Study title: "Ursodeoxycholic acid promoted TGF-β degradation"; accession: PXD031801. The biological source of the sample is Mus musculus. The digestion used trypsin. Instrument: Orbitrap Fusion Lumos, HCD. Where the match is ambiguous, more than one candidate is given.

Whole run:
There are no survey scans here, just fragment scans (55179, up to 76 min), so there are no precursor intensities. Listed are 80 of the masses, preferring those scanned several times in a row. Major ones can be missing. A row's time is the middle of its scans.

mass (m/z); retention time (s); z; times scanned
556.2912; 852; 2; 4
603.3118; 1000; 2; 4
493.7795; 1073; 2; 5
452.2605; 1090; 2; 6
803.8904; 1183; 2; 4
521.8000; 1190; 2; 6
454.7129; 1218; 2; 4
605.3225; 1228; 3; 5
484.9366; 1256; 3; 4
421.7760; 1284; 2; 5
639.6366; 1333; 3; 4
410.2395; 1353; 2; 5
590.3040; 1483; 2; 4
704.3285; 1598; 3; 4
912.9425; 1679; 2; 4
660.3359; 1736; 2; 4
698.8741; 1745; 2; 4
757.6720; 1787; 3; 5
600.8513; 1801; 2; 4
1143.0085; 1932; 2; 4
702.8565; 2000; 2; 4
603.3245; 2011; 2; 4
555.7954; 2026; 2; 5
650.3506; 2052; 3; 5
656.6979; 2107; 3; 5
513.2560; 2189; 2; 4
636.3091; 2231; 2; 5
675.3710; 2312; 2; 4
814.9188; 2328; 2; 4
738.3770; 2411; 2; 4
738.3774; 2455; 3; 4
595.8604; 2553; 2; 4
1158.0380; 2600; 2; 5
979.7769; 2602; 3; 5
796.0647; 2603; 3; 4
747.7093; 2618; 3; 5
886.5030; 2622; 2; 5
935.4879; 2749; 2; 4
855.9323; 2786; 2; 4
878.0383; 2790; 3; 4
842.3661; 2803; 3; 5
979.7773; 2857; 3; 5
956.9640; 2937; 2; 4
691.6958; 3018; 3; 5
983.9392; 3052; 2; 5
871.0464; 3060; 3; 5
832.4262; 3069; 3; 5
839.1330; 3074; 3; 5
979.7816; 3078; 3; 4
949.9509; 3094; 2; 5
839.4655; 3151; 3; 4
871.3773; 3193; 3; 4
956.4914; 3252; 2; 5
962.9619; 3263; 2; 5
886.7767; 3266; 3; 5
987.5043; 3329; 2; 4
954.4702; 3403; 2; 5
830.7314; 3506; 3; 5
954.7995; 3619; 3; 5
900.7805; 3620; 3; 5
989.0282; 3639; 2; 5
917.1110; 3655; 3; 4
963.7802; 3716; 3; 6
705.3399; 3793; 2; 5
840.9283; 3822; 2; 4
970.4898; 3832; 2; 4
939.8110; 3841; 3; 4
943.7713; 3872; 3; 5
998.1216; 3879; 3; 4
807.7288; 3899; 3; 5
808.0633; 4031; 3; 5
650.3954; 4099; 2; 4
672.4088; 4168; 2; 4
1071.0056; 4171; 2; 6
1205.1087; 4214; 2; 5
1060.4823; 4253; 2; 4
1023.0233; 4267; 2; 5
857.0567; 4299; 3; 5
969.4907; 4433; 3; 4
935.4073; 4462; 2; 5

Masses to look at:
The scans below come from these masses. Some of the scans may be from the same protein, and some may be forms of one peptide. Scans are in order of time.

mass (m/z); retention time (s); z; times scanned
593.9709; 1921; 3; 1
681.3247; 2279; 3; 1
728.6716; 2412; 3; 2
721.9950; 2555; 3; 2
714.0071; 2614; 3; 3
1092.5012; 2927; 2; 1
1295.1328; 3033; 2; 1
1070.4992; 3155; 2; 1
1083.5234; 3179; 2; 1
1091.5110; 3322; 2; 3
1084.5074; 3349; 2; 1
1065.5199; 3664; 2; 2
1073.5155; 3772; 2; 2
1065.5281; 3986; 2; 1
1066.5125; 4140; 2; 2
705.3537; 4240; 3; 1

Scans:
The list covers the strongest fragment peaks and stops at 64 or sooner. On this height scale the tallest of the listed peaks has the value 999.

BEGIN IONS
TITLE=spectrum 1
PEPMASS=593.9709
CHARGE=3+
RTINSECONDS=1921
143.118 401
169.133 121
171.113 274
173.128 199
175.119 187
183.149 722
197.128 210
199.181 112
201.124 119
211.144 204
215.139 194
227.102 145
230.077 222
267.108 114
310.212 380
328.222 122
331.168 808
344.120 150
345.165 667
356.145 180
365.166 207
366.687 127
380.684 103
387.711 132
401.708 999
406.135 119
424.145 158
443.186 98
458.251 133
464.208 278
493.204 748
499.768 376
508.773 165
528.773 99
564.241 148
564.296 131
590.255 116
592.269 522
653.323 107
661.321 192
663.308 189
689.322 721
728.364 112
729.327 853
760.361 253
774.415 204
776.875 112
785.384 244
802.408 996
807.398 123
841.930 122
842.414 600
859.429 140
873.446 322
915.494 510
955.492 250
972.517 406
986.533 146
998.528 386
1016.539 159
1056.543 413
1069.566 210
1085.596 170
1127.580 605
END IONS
Top candidate: PLNDNVATLLHQSSDR (high)
Source protein: Myosin-10 (Myh10, Q61879)
Identified fragments: 175.119 (y1), 183.149 (a2), 211.144 (b2), 310.212 (internal-TLL-H2O), 328.222 (internal-TLL), 344.120 (internal-NDN), 365.166 (y6(2+)), 443.186 (internal-NDNV), 464.208 (y4), 528.773 (y9(2+)), 564.296 (y10(2+)), 592.269 (y5), 653.323 (b6), 728.364 (y13(2+)), 729.327 (y6), 776.875 (y14-NH3(2+)), 785.384 (y14(2+)), 807.398 (b8-H2O), 841.930 (y15(2+)), 842.414 (y7), 955.492 (y8), 1056.543 (y9), 1127.580 (y10)

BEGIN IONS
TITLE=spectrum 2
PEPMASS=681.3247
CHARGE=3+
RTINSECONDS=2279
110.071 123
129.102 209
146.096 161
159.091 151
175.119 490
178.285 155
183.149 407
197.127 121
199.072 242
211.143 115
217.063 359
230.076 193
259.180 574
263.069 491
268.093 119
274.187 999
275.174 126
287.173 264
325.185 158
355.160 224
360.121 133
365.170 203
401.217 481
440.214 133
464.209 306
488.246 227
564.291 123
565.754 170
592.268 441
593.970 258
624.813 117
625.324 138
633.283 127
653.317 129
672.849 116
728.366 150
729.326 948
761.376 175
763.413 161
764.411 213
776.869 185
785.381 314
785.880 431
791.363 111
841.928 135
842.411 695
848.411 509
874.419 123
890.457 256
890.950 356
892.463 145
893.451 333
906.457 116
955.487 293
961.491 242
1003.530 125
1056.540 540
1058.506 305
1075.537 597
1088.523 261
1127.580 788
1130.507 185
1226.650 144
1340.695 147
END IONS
Against scan 1, the neutral mass is about 262.06 Da heavier. Shared peaks include that scan's y7, y8, y9, y10, y10(2+), y13(2+), y14(2+) and y15(2+).
Top candidate: M[+15.9949]DPLNDNVATLLHQSSDR (high)
Source protein: Myosin-10 (Myh10, Q61879)
Identified fragments: 110.071 (Imm-H), 175.119 (y1), 199.072 (b2-CH4SO), 263.069 (b2), 325.185 (internal-PLN), 360.121 (b3), 365.170 (y6(2+)), 440.214 (internal-DPLN), 464.209 (y4), 564.291 (y10(2+)), 592.268 (y5), 593.970 (y16(3+)), 728.366 (y13(2+)), 729.326 (y6), 776.869 (y14-NH3(2+)), 785.381 (y14(2+)), 785.880 (y14(2+) M+1), 841.928 (y15(2+)), 842.411 (y7), 890.457 (y16(2+)), 955.487 (y8), 1056.540 (y9), 1127.580 (y10), 1226.650 (y11), 1340.695 (y12)

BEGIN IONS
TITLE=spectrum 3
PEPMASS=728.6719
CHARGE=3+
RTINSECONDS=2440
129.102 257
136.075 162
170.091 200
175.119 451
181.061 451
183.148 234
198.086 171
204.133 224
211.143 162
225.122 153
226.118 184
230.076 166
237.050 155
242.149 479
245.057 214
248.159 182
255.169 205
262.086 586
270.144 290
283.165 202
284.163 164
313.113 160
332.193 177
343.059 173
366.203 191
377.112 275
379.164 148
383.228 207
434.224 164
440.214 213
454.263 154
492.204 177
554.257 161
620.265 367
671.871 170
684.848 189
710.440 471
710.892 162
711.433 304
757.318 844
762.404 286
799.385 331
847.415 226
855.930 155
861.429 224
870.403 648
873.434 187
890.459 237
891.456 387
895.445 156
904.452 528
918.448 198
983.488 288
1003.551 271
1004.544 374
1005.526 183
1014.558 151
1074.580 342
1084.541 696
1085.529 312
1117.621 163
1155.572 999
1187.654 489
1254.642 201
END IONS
Top candidate: NM[+15.9949]DPLNDNVATLLHQSS[+27.9949]DR (low) / NM[+15.9949]DPLNDNVATLLHQS[+27.9949]SDR (low)
Source protein: Myosin-10 (Myh10, Q61879)
Identified fragments (best match): 175.119 (y1), 183.148 (internal-PL-CO), 198.086 (b2-CH4SO), 211.143 (internal-PL), 230.076 (internal-ND), 245.057 (b2-NH3), 262.086 (b2), 313.113 (b3-CH4SO), 377.112 (b3), 379.164 (y6(2+)), 440.214 (internal-DPLN), 492.204 (y4), 554.257 (internal-PLNDN), 620.265 (y5), 684.848 (y12(2+)), 757.318 (y6), 799.385 (y14(2+)), 847.415 (y15-NH3(2+)), 855.930 (y15(2+)), 870.403 (y7), 895.445 (y16-H2O(2+)), 904.452 (y16(2+)), 983.488 (y8), 1084.541 (y9), 1155.572 (y10), 1254.642 (y11)

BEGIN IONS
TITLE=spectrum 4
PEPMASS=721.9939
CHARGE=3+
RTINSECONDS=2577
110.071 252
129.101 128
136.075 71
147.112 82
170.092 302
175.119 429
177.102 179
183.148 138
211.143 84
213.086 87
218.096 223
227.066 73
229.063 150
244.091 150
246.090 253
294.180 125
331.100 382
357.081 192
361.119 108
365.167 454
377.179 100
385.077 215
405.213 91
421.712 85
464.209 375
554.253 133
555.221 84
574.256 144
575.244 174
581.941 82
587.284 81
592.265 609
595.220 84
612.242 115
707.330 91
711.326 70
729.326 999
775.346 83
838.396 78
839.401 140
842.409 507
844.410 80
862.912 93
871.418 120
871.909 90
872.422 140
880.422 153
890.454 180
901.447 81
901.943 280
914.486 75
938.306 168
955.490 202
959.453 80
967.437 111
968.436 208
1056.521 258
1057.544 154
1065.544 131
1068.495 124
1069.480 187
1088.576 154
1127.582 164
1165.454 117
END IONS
Relative to scan 1, the neutral mass is about 384.07 Da heavier. The peaks in common include scan 1's y1, y4, y5, y6, y6(2+), y7, y8 and y10. Shifted by that mass: scan 1's b2 to 595.220 (b5 here).
Top candidate: NMDPLNDNVATLLHQSSDR plus an aluminium ion in place of three protons (+23.958 Da), site not determined (fairly high)
Source protein: Myosin-10 (Myh10, Q61879)
Identified fragments: 110.071 (Imm-H), 175.119 (y1), 183.148 (internal-PL-CO), 211.143 (internal-PL), 218.096 (a2), 229.063 (b2-NH3), 246.090 (b2), 357.081 (a3), 365.167 (y6(2+)), 377.179 (y3), 385.077 (b3), 421.712 (y7(2+)), 464.209 (y4), 554.253 (internal-PLNDN), 574.256 (y5-H2O), 575.244 (y5-NH3), 592.265 (y5), 595.220 (b5), 711.326 (y6-H2O), 729.326 (y6), 842.409 (y7), 890.454 (y16(2+)), 955.490 (y8), 1127.582 (y10)

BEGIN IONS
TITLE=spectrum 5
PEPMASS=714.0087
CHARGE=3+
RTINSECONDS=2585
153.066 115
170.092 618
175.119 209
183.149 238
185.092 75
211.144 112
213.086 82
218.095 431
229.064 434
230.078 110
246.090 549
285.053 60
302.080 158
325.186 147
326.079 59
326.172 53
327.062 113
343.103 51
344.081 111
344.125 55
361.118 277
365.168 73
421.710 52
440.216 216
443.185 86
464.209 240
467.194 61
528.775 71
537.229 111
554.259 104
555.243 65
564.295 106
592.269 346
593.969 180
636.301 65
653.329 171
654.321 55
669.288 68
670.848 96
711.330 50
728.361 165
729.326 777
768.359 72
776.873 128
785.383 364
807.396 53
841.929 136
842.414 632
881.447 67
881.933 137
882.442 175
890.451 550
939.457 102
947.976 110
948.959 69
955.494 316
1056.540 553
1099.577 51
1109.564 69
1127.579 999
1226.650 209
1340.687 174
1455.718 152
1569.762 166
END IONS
Compared with scan 4, the neutral mass is about 23.96 Da lighter. Shared peaks include that scan's y5, y6, y6(2+), y7, y7(2+), y8, y10 and y16(2+). Moved by the same mass: that scan's b3 to 361.118.
Top candidate: NMDPLNDNVATLLHQSSDR (high)
Source protein: Myosin-10 (Myh10, Q61879)
Identified fragments: 175.119 (y1), 183.149 (internal-PL-CO), 185.092 (internal-DP-CO), 211.144 (internal-PL), 213.086 (internal-DP), 218.095 (a2), 229.064 (b2-NH3), 230.078 (internal-ND), 246.090 (b2), 325.186 (internal-PLN), 326.172 (internal-DPL), 343.103 (b3-H2O), 344.125 (internal-MDP), 361.118 (b3), 365.168 (y6(2+)), 421.710 (y7(2+)), 440.216 (internal-DPLN), 443.185 (internal-NDNV), 464.209 (y4), 528.775 (y9(2+)), 554.259 (internal-PLNDN), 564.295 (y10(2+)), 592.269 (y5), 593.969 (y16(3+)), 653.329 (internal-PLNDNV), 670.848 (y12(2+)), 728.361 (y13(2+)), 729.326 (y6), 776.873 (y14-NH3(2+)), 785.383 (y14(2+)), 841.929 (y15(2+)), 842.414 (y7), 881.447 (y16-H2O(2+)), 881.933 (y16-NH3(2+)), 882.442 (y16-NH3(2+) M+1), 890.451 (y16(2+)), 939.457 (y17-NH3(2+)), 955.494 (y8), 1056.540 (y9), 1109.564 (y10-H2O), 1127.579 (y10), 1226.650 (y11), 1340.687 (y12), 1455.718 (y13), 1569.762 (y14)

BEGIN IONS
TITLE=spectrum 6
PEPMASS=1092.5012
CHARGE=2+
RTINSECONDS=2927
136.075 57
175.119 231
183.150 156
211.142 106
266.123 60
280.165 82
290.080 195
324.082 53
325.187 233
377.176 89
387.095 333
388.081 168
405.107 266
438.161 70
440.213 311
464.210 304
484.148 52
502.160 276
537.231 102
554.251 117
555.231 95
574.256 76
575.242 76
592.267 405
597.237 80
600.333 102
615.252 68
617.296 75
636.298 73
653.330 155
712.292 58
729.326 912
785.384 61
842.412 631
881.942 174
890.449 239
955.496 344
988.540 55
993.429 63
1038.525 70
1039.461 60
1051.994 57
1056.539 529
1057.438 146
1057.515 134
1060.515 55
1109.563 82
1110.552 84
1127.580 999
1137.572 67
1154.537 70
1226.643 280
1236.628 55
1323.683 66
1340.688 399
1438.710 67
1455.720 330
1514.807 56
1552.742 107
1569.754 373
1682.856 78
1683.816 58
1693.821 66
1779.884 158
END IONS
Relative to scan 5, the neutral mass is about 43.98 Da heavier. Recurring here: that scan's y9, y10, y11, y12, y13, y14, y14(2+) and y16(2+). Shifted by that mass: that scan's b2 to 290.080, b3 to 405.107.
Top candidate: [+27.9949]-NM[+15.9949]DPLNDNVATLLHQSSDR (fairly high)
Source protein: Myosin-10 (Myh10, Q61879)
Identified fragments: 175.119 (y1), 183.150 (internal-PL-CO), 211.142 (internal-PL), 266.123 (internal-HQ), 290.080 (b2), 325.187 (internal-PLN), 377.176 (y3), 387.095 (b3-H2O), 388.081 (b3-NH3), 405.107 (b3), 438.161 (b4-CH4SO), 440.213 (internal-DPLN), 464.210 (y4), 484.148 (b4-H2O), 502.160 (b4), 574.256 (y5-H2O), 575.242 (y5-NH3), 592.267 (y5), 597.237 (b5-H2O), 615.252 (b5), 712.292 (y6-NH3), 729.326 (y6), 785.384 (y14(2+)), 842.412 (y7), 881.942 (y16-NH3(2+)), 890.449 (y16(2+)), 955.496 (y8), 993.429 (b9-CH4SO), 1038.525 (y9-H2O), 1056.539 (y9), 1057.438 (b9), 1109.563 (y10-H2O), 1110.552 (y10-NH3), 1127.580 (y10), 1226.643 (y11), 1340.688 (y12), 1455.720 (y13), 1552.742 (y14-NH3), 1569.754 (y14), 1682.856 (y15), 1779.884 (y16)

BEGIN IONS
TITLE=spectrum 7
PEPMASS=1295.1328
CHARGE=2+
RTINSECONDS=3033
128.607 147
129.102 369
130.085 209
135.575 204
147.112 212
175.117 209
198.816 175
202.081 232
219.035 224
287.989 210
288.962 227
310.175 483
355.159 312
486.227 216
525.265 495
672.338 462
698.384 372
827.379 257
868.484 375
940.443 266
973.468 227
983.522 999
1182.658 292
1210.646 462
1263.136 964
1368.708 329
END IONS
Top candidate: DVDRIVGLDQVTGM[+15.9949]TETAFGSAYK (fairly high)
Source protein: Myosin-10 (Myh10, Q61879)
Identified fragments: 129.102 (y1-H2O), 130.085 (y1-NH3), 147.112 (y1), 310.175 (y2), 486.227 (b4), 525.265 (y5), 672.338 (y6), 698.384 (b6), 827.379 (y8-NH3), 868.484 (b8), 973.468 (y9), 983.522 (b9), 1210.646 (b11), 1368.708 (b13)

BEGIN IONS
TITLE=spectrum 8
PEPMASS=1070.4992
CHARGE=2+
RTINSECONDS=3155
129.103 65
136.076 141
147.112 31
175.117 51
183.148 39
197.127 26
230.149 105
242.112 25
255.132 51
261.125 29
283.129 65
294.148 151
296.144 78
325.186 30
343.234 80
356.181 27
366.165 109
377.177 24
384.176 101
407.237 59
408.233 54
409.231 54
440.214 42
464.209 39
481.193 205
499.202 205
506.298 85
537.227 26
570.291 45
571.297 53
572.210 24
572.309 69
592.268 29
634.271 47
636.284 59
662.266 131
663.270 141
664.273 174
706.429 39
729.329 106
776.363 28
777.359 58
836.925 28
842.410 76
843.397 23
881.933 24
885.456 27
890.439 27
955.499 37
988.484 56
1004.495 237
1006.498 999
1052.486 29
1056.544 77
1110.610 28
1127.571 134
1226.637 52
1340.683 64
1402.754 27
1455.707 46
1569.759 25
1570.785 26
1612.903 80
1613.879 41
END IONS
Same neutral mass as scan 5, in a different charge state, but 10 min later. Shared peaks include scan 5's y8, y9, y10, y11, y12, y13, y14 and y16(2+).
Top candidate: NMDPLNDNVATLLHQSSDR (fairly high)
Source protein: Myosin-10 (Myh10, Q61879)
Identified fragments: 175.117 (y1), 325.186 (internal-PLN), 377.177 (y3), 440.214 (internal-DPLN), 464.209 (y4), 592.268 (y5), 729.329 (y6), 842.410 (y7), 881.933 (y16-NH3(2+)), 890.439 (y16(2+)), 955.499 (y8), 1004.495 (y18-H2O(2+)), 1056.544 (y9), 1127.571 (y10), 1226.637 (y11), 1340.683 (y12), 1455.707 (y13), 1569.759 (y14)

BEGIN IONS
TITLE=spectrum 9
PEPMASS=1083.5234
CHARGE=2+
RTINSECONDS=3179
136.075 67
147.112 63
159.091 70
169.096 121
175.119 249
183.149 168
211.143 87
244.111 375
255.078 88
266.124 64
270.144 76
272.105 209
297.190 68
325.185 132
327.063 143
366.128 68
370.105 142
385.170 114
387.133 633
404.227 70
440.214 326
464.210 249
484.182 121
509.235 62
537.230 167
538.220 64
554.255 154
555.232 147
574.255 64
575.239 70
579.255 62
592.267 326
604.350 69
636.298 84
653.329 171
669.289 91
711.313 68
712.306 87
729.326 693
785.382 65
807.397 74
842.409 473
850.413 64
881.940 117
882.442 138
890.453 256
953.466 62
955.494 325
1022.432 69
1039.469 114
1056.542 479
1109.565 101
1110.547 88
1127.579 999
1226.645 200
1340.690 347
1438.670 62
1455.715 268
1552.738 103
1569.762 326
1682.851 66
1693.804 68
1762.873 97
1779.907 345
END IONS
Relative to scan 5, this peptide measures about 26.03 Da heavier. The peaks in common include that scan's y9, y10, y11, y12, y13, y14, y14(2+) and y16(2+).
Top candidate: [+26.0157]-NMDPLNDNVATLLHQSSDR (medium)
Source protein: Myosin-10 (Myh10, Q61879), if the peptide is right
Identified fragments: 175.119 (y1), 183.149 (internal-PL-CO), 211.143 (internal-PL), 244.111 (a2), 255.078 (b2-NH3), 266.124 (internal-HQ), 272.105 (b2), 325.185 (internal-PLN), 370.105 (b3-NH3), 387.133 (b3), 440.214 (internal-DPLN), 464.210 (y4), 484.182 (b4), 554.255 (internal-PLNDN), 574.255 (y5-H2O), 575.239 (y5-NH3), 579.255 (b5-H2O), 592.267 (y5), 653.329 (internal-PLNDNV), 711.313 (b6), 712.306 (y6-NH3), 729.326 (y6), 785.382 (y14(2+)), 842.409 (y7), 881.940 (y16-NH3(2+)), 882.442 (y16-NH3(2+) M+1), 890.453 (y16(2+)), 955.494 (y8), 1022.432 (b9-NH3), 1056.542 (y9), 1109.565 (y10-H2O), 1110.547 (y10-NH3), 1127.579 (y10), 1226.645 (y11), 1340.690 (y12), 1455.715 (y13), 1552.738 (y14-NH3), 1569.762 (y14), 1682.851 (y15), 1762.873 (y16-NH3), 1779.907 (y16)

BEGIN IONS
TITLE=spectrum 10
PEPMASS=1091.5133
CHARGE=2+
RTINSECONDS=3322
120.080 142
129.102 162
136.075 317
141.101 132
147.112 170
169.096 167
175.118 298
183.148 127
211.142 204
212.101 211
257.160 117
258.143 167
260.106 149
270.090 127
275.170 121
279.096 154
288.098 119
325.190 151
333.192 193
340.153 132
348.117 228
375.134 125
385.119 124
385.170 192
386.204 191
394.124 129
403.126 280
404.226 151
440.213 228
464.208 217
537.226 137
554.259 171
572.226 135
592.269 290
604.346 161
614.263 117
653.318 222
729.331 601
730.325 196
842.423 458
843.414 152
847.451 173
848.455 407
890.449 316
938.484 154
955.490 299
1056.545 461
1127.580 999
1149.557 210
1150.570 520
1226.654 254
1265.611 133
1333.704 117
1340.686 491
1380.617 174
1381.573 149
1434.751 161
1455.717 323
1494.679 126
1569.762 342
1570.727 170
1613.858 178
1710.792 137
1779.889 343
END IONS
Against scan 6, the neutral mass is about 1.98 Da lighter. The peaks in common include that scan's y9, y10, y11, y12, y13, y14, y16 and y16(2+). Shifted by that mass: that scan's b2 to 288.098, b3 to 403.126.
Top candidate: [+26.0157]-NM[+15.9949]DPLNDNVATLLHQSSDR (fairly high)
Source protein: Myosin-10 (Myh10, Q61879)
Identified fragments: 175.118 (y1), 183.148 (internal-PL-CO), 211.142 (internal-PL), 260.106 (a2), 270.090 (b2-H2O), 288.098 (b2), 375.134 (a3), 385.119 (b3-H2O), 386.204 (internal-NVAT), 403.126 (b3), 440.213 (internal-DPLN), 464.208 (y4), 554.259 (internal-PLNDN), 592.269 (y5), 729.331 (y6), 842.423 (y7), 890.449 (y16(2+)), 938.484 (y8-NH3), 955.490 (y8), 1056.545 (y9), 1127.580 (y10), 1226.654 (y11), 1340.686 (y12), 1455.717 (y13), 1569.762 (y14), 1779.889 (y16)

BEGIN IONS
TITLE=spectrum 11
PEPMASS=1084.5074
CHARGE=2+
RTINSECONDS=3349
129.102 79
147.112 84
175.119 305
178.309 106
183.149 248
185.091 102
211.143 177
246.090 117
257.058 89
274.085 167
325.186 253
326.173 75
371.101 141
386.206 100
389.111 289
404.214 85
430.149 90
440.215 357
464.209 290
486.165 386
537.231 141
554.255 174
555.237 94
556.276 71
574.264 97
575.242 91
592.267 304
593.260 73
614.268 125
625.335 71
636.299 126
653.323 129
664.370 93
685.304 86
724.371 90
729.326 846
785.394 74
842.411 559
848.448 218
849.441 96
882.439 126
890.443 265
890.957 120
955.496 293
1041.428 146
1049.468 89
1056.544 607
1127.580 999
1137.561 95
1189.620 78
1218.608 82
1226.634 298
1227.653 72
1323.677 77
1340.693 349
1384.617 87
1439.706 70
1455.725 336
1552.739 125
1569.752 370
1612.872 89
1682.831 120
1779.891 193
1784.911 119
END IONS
Relative to scan 6, this peptide measures about 15.99 Da lighter. The peaks in common include scan 6's y11, y12, y13, y14, y14(2+), y15, y16 and y16(2+). Shifted by that mass: scan 6's b2 to 274.085, b3 to 389.111, b4 to 486.165, b9 to 1041.428.
Top candidate: [+27.9949]-NMDPLNDNVATLLHQSSDR (medium)
Source protein: Myosin-10 (Myh10, Q61879), if the peptide is right
Identified fragments: 175.119 (y1), 183.149 (internal-PL-CO), 211.143 (internal-PL), 246.090 (a2), 257.058 (b2-NH3), 274.085 (b2), 325.186 (internal-PLN), 326.173 (internal-DPL), 371.101 (b3-H2O), 386.206 (internal-NVAT), 389.111 (b3), 440.215 (internal-DPLN), 464.209 (y4), 486.165 (b4), 554.255 (internal-PLNDN), 574.264 (y5-H2O), 575.242 (y5-NH3), 592.267 (y5), 653.323 (internal-PLNDNV), 729.326 (y6), 785.394 (y14(2+)), 842.411 (y7), 890.443 (y16(2+)), 955.496 (y8), 1041.428 (b9), 1056.544 (y9), 1127.580 (y10), 1226.634 (y11), 1323.677 (y12-NH3), 1340.693 (y12), 1455.725 (y13), 1552.739 (y14-NH3), 1569.752 (y14), 1682.831 (y15), 1779.891 (y16)

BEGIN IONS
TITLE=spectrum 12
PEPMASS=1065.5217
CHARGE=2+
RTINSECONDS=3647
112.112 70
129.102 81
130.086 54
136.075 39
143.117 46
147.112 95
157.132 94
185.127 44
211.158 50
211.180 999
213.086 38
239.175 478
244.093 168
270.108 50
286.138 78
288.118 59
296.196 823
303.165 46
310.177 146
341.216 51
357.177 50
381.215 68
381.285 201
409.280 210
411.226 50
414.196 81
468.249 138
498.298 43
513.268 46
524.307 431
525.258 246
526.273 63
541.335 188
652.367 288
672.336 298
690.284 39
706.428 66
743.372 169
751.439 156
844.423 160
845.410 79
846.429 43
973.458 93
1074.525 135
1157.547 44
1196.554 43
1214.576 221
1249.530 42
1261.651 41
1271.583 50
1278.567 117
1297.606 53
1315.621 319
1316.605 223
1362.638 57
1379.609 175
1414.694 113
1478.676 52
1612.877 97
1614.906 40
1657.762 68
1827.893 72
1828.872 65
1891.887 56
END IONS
Against scan 7, this peptide measures about 459.22 Da lighter. The peaks in common include scan 7's y1, y2, y5, y6 and y9. Shifted by that mass: scan 7's b9 to 524.307 (b5 here), b11 to 751.439 (b7 here).
Top candidate: [+26.0157]-IVGLDQVTGM[+15.9949]TETAFGSAYK (fairly high)
Source protein: Myosin-10 (Myh10, Q61879)
Identified fragments: 112.112 (a1), 129.102 (y1-H2O), 130.086 (y1-NH3), 136.075 (Imm-Y), 147.112 (y1), 211.180 (a2), 239.175 (b2), 244.093 (internal-DQ), 286.138 (internal-GLD), 296.196 (b3), 310.177 (y2), 357.177 (internal-LDQ), 381.215 (y3), 381.285 (a4), 409.280 (b4), 414.196 (internal-GLDQ), 468.249 (y4), 524.307 (b5), 525.258 (y5), 652.367 (b6), 672.336 (y6), 743.372 (y7), 751.439 (b7), 844.423 (y8), 973.458 (y9), 1074.525 (y10), 1157.547 (y11-CH4SO), 1214.576 (y12-CH4SO), 1278.567 (y12), 1315.621 (y13-CH4SO), 1379.609 (y13), 1414.694 (y14-CH4SO), 1478.676 (y14), 1657.762 (y16-CH4SO), 1891.887 (y18)

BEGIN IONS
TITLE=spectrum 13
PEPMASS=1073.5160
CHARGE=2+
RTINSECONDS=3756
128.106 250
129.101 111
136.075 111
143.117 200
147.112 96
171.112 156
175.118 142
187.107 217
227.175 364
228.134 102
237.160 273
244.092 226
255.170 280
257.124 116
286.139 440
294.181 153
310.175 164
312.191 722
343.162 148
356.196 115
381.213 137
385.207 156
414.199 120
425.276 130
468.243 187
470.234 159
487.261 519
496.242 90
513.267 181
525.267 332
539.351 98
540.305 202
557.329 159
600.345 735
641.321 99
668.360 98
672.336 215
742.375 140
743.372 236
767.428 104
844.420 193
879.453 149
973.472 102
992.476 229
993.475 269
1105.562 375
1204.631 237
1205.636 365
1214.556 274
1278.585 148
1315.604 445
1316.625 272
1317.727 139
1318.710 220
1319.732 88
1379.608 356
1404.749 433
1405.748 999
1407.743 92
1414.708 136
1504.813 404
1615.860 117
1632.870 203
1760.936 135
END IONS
Relative to scan 12, the neutral mass is about 15.99 Da heavier. Recurring here: that scan's y3, y4, y5, y6, y7, y8, y9 and y13. Shifted by that mass: that scan's b2 to 255.170, b3 to 312.191, b4 to 425.276, b5 to 540.305, b6 to 668.360.
Top candidate: [+42.0106]-IVGLDQVTGM[+15.9949]TETAFGSAYK (fairly high)
Source protein: Myosin-10 (Myh10, Q61879)
Identified fragments: 128.106 (a1), 129.101 (y1-H2O), 136.075 (Imm-Y), 147.112 (y1), 227.175 (a2), 237.160 (b2-H2O), 255.170 (b2), 286.139 (internal-GLD), 294.181 (b3-H2O), 310.175 (y2), 312.191 (b3), 343.162 (internal-DQV), 381.213 (y3), 385.207 (internal-VGLD), 414.199 (internal-GLDQ), 425.276 (b4), 468.243 (y4), 525.267 (y5), 540.305 (b5), 668.360 (b6), 672.336 (y6), 743.372 (y7), 767.428 (b7), 844.420 (y8), 973.472 (y9), 1379.608 (y13)

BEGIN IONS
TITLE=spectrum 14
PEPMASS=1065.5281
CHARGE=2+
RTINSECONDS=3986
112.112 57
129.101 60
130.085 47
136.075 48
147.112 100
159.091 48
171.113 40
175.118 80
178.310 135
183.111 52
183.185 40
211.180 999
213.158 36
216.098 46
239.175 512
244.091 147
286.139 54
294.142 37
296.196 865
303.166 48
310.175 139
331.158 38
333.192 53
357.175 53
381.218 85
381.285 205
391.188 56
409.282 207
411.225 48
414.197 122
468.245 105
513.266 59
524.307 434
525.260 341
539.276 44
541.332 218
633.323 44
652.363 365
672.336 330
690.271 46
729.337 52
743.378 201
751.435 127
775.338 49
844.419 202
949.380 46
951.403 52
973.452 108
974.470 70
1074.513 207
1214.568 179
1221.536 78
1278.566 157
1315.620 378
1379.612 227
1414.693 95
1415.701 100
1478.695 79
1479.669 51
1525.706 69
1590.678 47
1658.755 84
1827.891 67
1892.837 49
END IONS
The same precursor as scan 12, but 6 min later. Shared peaks include scan 12's y6, y7, y8, y9, y10, y12, y13 and y14.
Top candidate: [+26.0157]-IVGLDQVTGM[+15.9949]TETAFGSAYK (fairly high)
Source protein: Myosin-10 (Myh10, Q61879)
Identified fragments: 112.112 (a1), 129.101 (y1-H2O), 130.085 (y1-NH3), 136.075 (Imm-Y), 147.112 (y1), 171.113 (internal-GL), 211.180 (a2), 216.098 (internal-GSA), 239.175 (b2), 244.091 (internal-DQ), 286.139 (internal-GLD), 296.196 (b3), 310.175 (y2), 357.175 (internal-LDQ), 381.218 (y3), 381.285 (a4), 409.282 (b4), 414.197 (internal-GLDQ), 468.245 (y4), 524.307 (b5), 525.260 (y5), 652.363 (b6), 672.336 (y6), 743.378 (y7), 751.435 (b7), 844.419 (y8), 973.452 (y9), 1074.513 (y10), 1214.568 (y12-CH4SO), 1221.536 (y11), 1278.566 (y12), 1315.620 (y13-CH4SO), 1379.612 (y13), 1478.695 (y14)

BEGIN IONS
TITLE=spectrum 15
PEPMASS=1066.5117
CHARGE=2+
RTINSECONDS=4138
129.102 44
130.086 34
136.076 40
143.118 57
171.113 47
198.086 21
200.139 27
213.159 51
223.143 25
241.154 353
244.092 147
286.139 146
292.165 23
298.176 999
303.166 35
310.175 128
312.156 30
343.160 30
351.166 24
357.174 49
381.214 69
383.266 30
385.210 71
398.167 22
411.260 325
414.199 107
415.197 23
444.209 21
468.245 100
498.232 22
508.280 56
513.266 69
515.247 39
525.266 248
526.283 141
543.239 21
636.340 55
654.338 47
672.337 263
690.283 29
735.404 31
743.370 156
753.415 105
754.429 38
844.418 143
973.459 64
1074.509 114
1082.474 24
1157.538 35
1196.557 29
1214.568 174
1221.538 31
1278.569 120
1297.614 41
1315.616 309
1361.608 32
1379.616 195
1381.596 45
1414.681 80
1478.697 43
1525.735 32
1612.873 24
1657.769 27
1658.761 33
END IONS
Against scan 14, this peptide measures about 1.97 Da heavier. Recurring here: that scan's y7, y8, y9, y10, y11, y12, y13 and y14. Shifted by that mass: scan 14's b5 to 526.283, b6 to 654.338, b7 to 753.415.
Top candidate: [+27.9949]-IVGLDQVTGM[+15.9949]TETAFGSAYK (medium)
Source protein: Myosin-10 (Myh10, Q61879), if the peptide is right
Identified fragments: 129.102 (y1-H2O), 130.086 (y1-NH3), 136.076 (Imm-Y), 143.118 (internal-GL-CO), 171.113 (internal-GL), 213.159 (a2), 223.143 (b2-H2O), 241.154 (b2), 244.092 (internal-DQ), 286.139 (internal-GLD), 292.165 (y2-H2O), 298.176 (b3), 310.175 (y2), 343.160 (internal-DQV), 357.174 (internal-LDQ), 381.214 (y3), 383.266 (a4), 385.210 (internal-VGLD), 411.260 (b4), 414.199 (internal-GLDQ), 444.209 (internal-DQVT), 468.245 (y4), 508.280 (b5-H2O), 525.266 (y5), 526.283 (b5), 636.340 (b6-H2O), 654.338 (b6), 672.337 (y6), 735.404 (b7-H2O), 743.370 (y7), 753.415 (b7), 844.418 (y8), 973.459 (y9), 1074.509 (y10), 1157.538 (y11-CH4SO), 1214.568 (y12-CH4SO), 1221.538 (y11), 1278.569 (y12), 1315.616 (y13-CH4SO), 1361.608 (y13-H2O), 1379.616 (y13), 1414.681 (y14-CH4SO), 1478.697 (y14), 1657.769 (y16-CH4SO), 1658.761 (y16-CH4SO M+1)

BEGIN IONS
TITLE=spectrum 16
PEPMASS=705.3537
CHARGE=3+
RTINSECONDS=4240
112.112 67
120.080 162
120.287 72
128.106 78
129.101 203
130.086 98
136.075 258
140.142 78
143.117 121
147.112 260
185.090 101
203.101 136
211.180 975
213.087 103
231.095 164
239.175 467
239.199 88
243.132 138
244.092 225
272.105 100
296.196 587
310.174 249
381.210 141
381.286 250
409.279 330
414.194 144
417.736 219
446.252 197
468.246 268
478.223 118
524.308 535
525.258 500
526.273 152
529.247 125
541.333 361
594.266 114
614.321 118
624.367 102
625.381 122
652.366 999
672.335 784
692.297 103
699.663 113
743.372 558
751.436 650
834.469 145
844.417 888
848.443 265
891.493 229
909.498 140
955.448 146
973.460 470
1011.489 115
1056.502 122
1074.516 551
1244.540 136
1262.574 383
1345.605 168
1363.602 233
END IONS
Compared with scan 12, the neutral mass is about 15.99 Da lighter. The peaks in common include that scan's y3, y4, y5, y6, y7, y8, y9 and y10. Moved by the same mass: that scan's y12 to 1262.574, y13 to 1363.602.
Top candidate: [+26.0157]-IVGLDQVTGMTETAFGSAYK (fairly high)
Source protein: Myosin-10 (Myh10, Q61879)
Identified fragments: 112.112 (a1), 120.080 (Imm-F), 129.101 (y1-H2O), 130.086 (y1-NH3), 136.075 (Imm-Y), 147.112 (y1), 203.101 (internal-TE-CO), 211.180 (a2), 213.087 (internal-TE-H2O), 231.095 (internal-TE), 239.175 (b2), 244.092 (internal-DQ), 296.196 (b3), 310.174 (y2), 381.210 (y3), 381.286 (a4), 409.279 (b4), 414.194 (y8-NH3(2+)), 468.246 (y4), 478.223 (y9-H2O(2+)), 524.308 (b5), 525.258 (y5), 529.247 (y10-NH3(2+)), 594.266 (y11-H2O(2+)), 624.367 (a6), 652.366 (b6), 672.335 (y6), 743.372 (y7), 751.436 (b7), 834.469 (b8-H2O), 844.417 (y8), 891.493 (b9-H2O), 909.498 (b9), 955.448 (y9-H2O), 973.460 (y9), 1056.502 (y10-H2O), 1074.516 (y10), 1244.540 (y12-H2O), 1262.574 (y12), 1345.605 (y13-H2O), 1363.602 (y13)

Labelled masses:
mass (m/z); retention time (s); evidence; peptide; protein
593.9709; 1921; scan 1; PLNDNVATLLHQSSDR; Myh10
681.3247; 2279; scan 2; M[+15.9949]DPLNDNVATLLHQSSDR; Myh10
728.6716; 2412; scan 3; NM[+15.9949]DPLNDNVATLLHQSS[+27.9949]DR (site uncertain); Myh10
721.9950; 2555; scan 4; NMDPLNDNVATLLHQSSDR with an aluminium ion in place of three protons (+23.958 Da); the site is not settled; Myh10
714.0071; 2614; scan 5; NMDPLNDNVATLLHQSSDR; Myh10
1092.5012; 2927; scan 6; [+27.9949]-NM[+15.9949]DPLNDNVATLLHQSSDR; Myh10
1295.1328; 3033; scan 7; DVDRIVGLDQVTGM[+15.9949]TETAFGSAYK; Myh10
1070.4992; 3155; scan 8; NMDPLNDNVATLLHQSSDR; Myh10
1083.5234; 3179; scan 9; [+26.0157]-NMDPLNDNVATLLHQSSDR (uncertain); Myh10, if the peptide is right
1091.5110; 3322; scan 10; [+26.0157]-NM[+15.9949]DPLNDNVATLLHQSSDR; Myh10
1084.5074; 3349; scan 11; [+27.9949]-NMDPLNDNVATLLHQSSDR (uncertain); Myh10, if the peptide is right
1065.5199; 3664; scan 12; [+26.0157]-IVGLDQVTGM[+15.9949]TETAFGSAYK; Myh10
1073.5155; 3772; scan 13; [+42.0106]-IVGLDQVTGM[+15.9949]TETAFGSAYK; Myh10
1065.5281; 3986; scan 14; [+26.0157]-IVGLDQVTGM[+15.9949]TETAFGSAYK; Myh10
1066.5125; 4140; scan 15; [+27.9949]-IVGLDQVTGM[+15.9949]TETAFGSAYK (uncertain); Myh10, if the peptide is right
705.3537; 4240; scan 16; [+26.0157]-IVGLDQVTGMTETAFGSAYK; Myh10

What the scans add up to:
- Scans 1, 2, 3, 4, 5, 6, 7, 8, 10, 12, 13, 14 and 16: 5 peptides of Myosin-10 (Myh10, Q61879). These scans cover residues 595-613 and 621-644 of its 1976 residues. Scans 9, 11 and 15 may belong here too.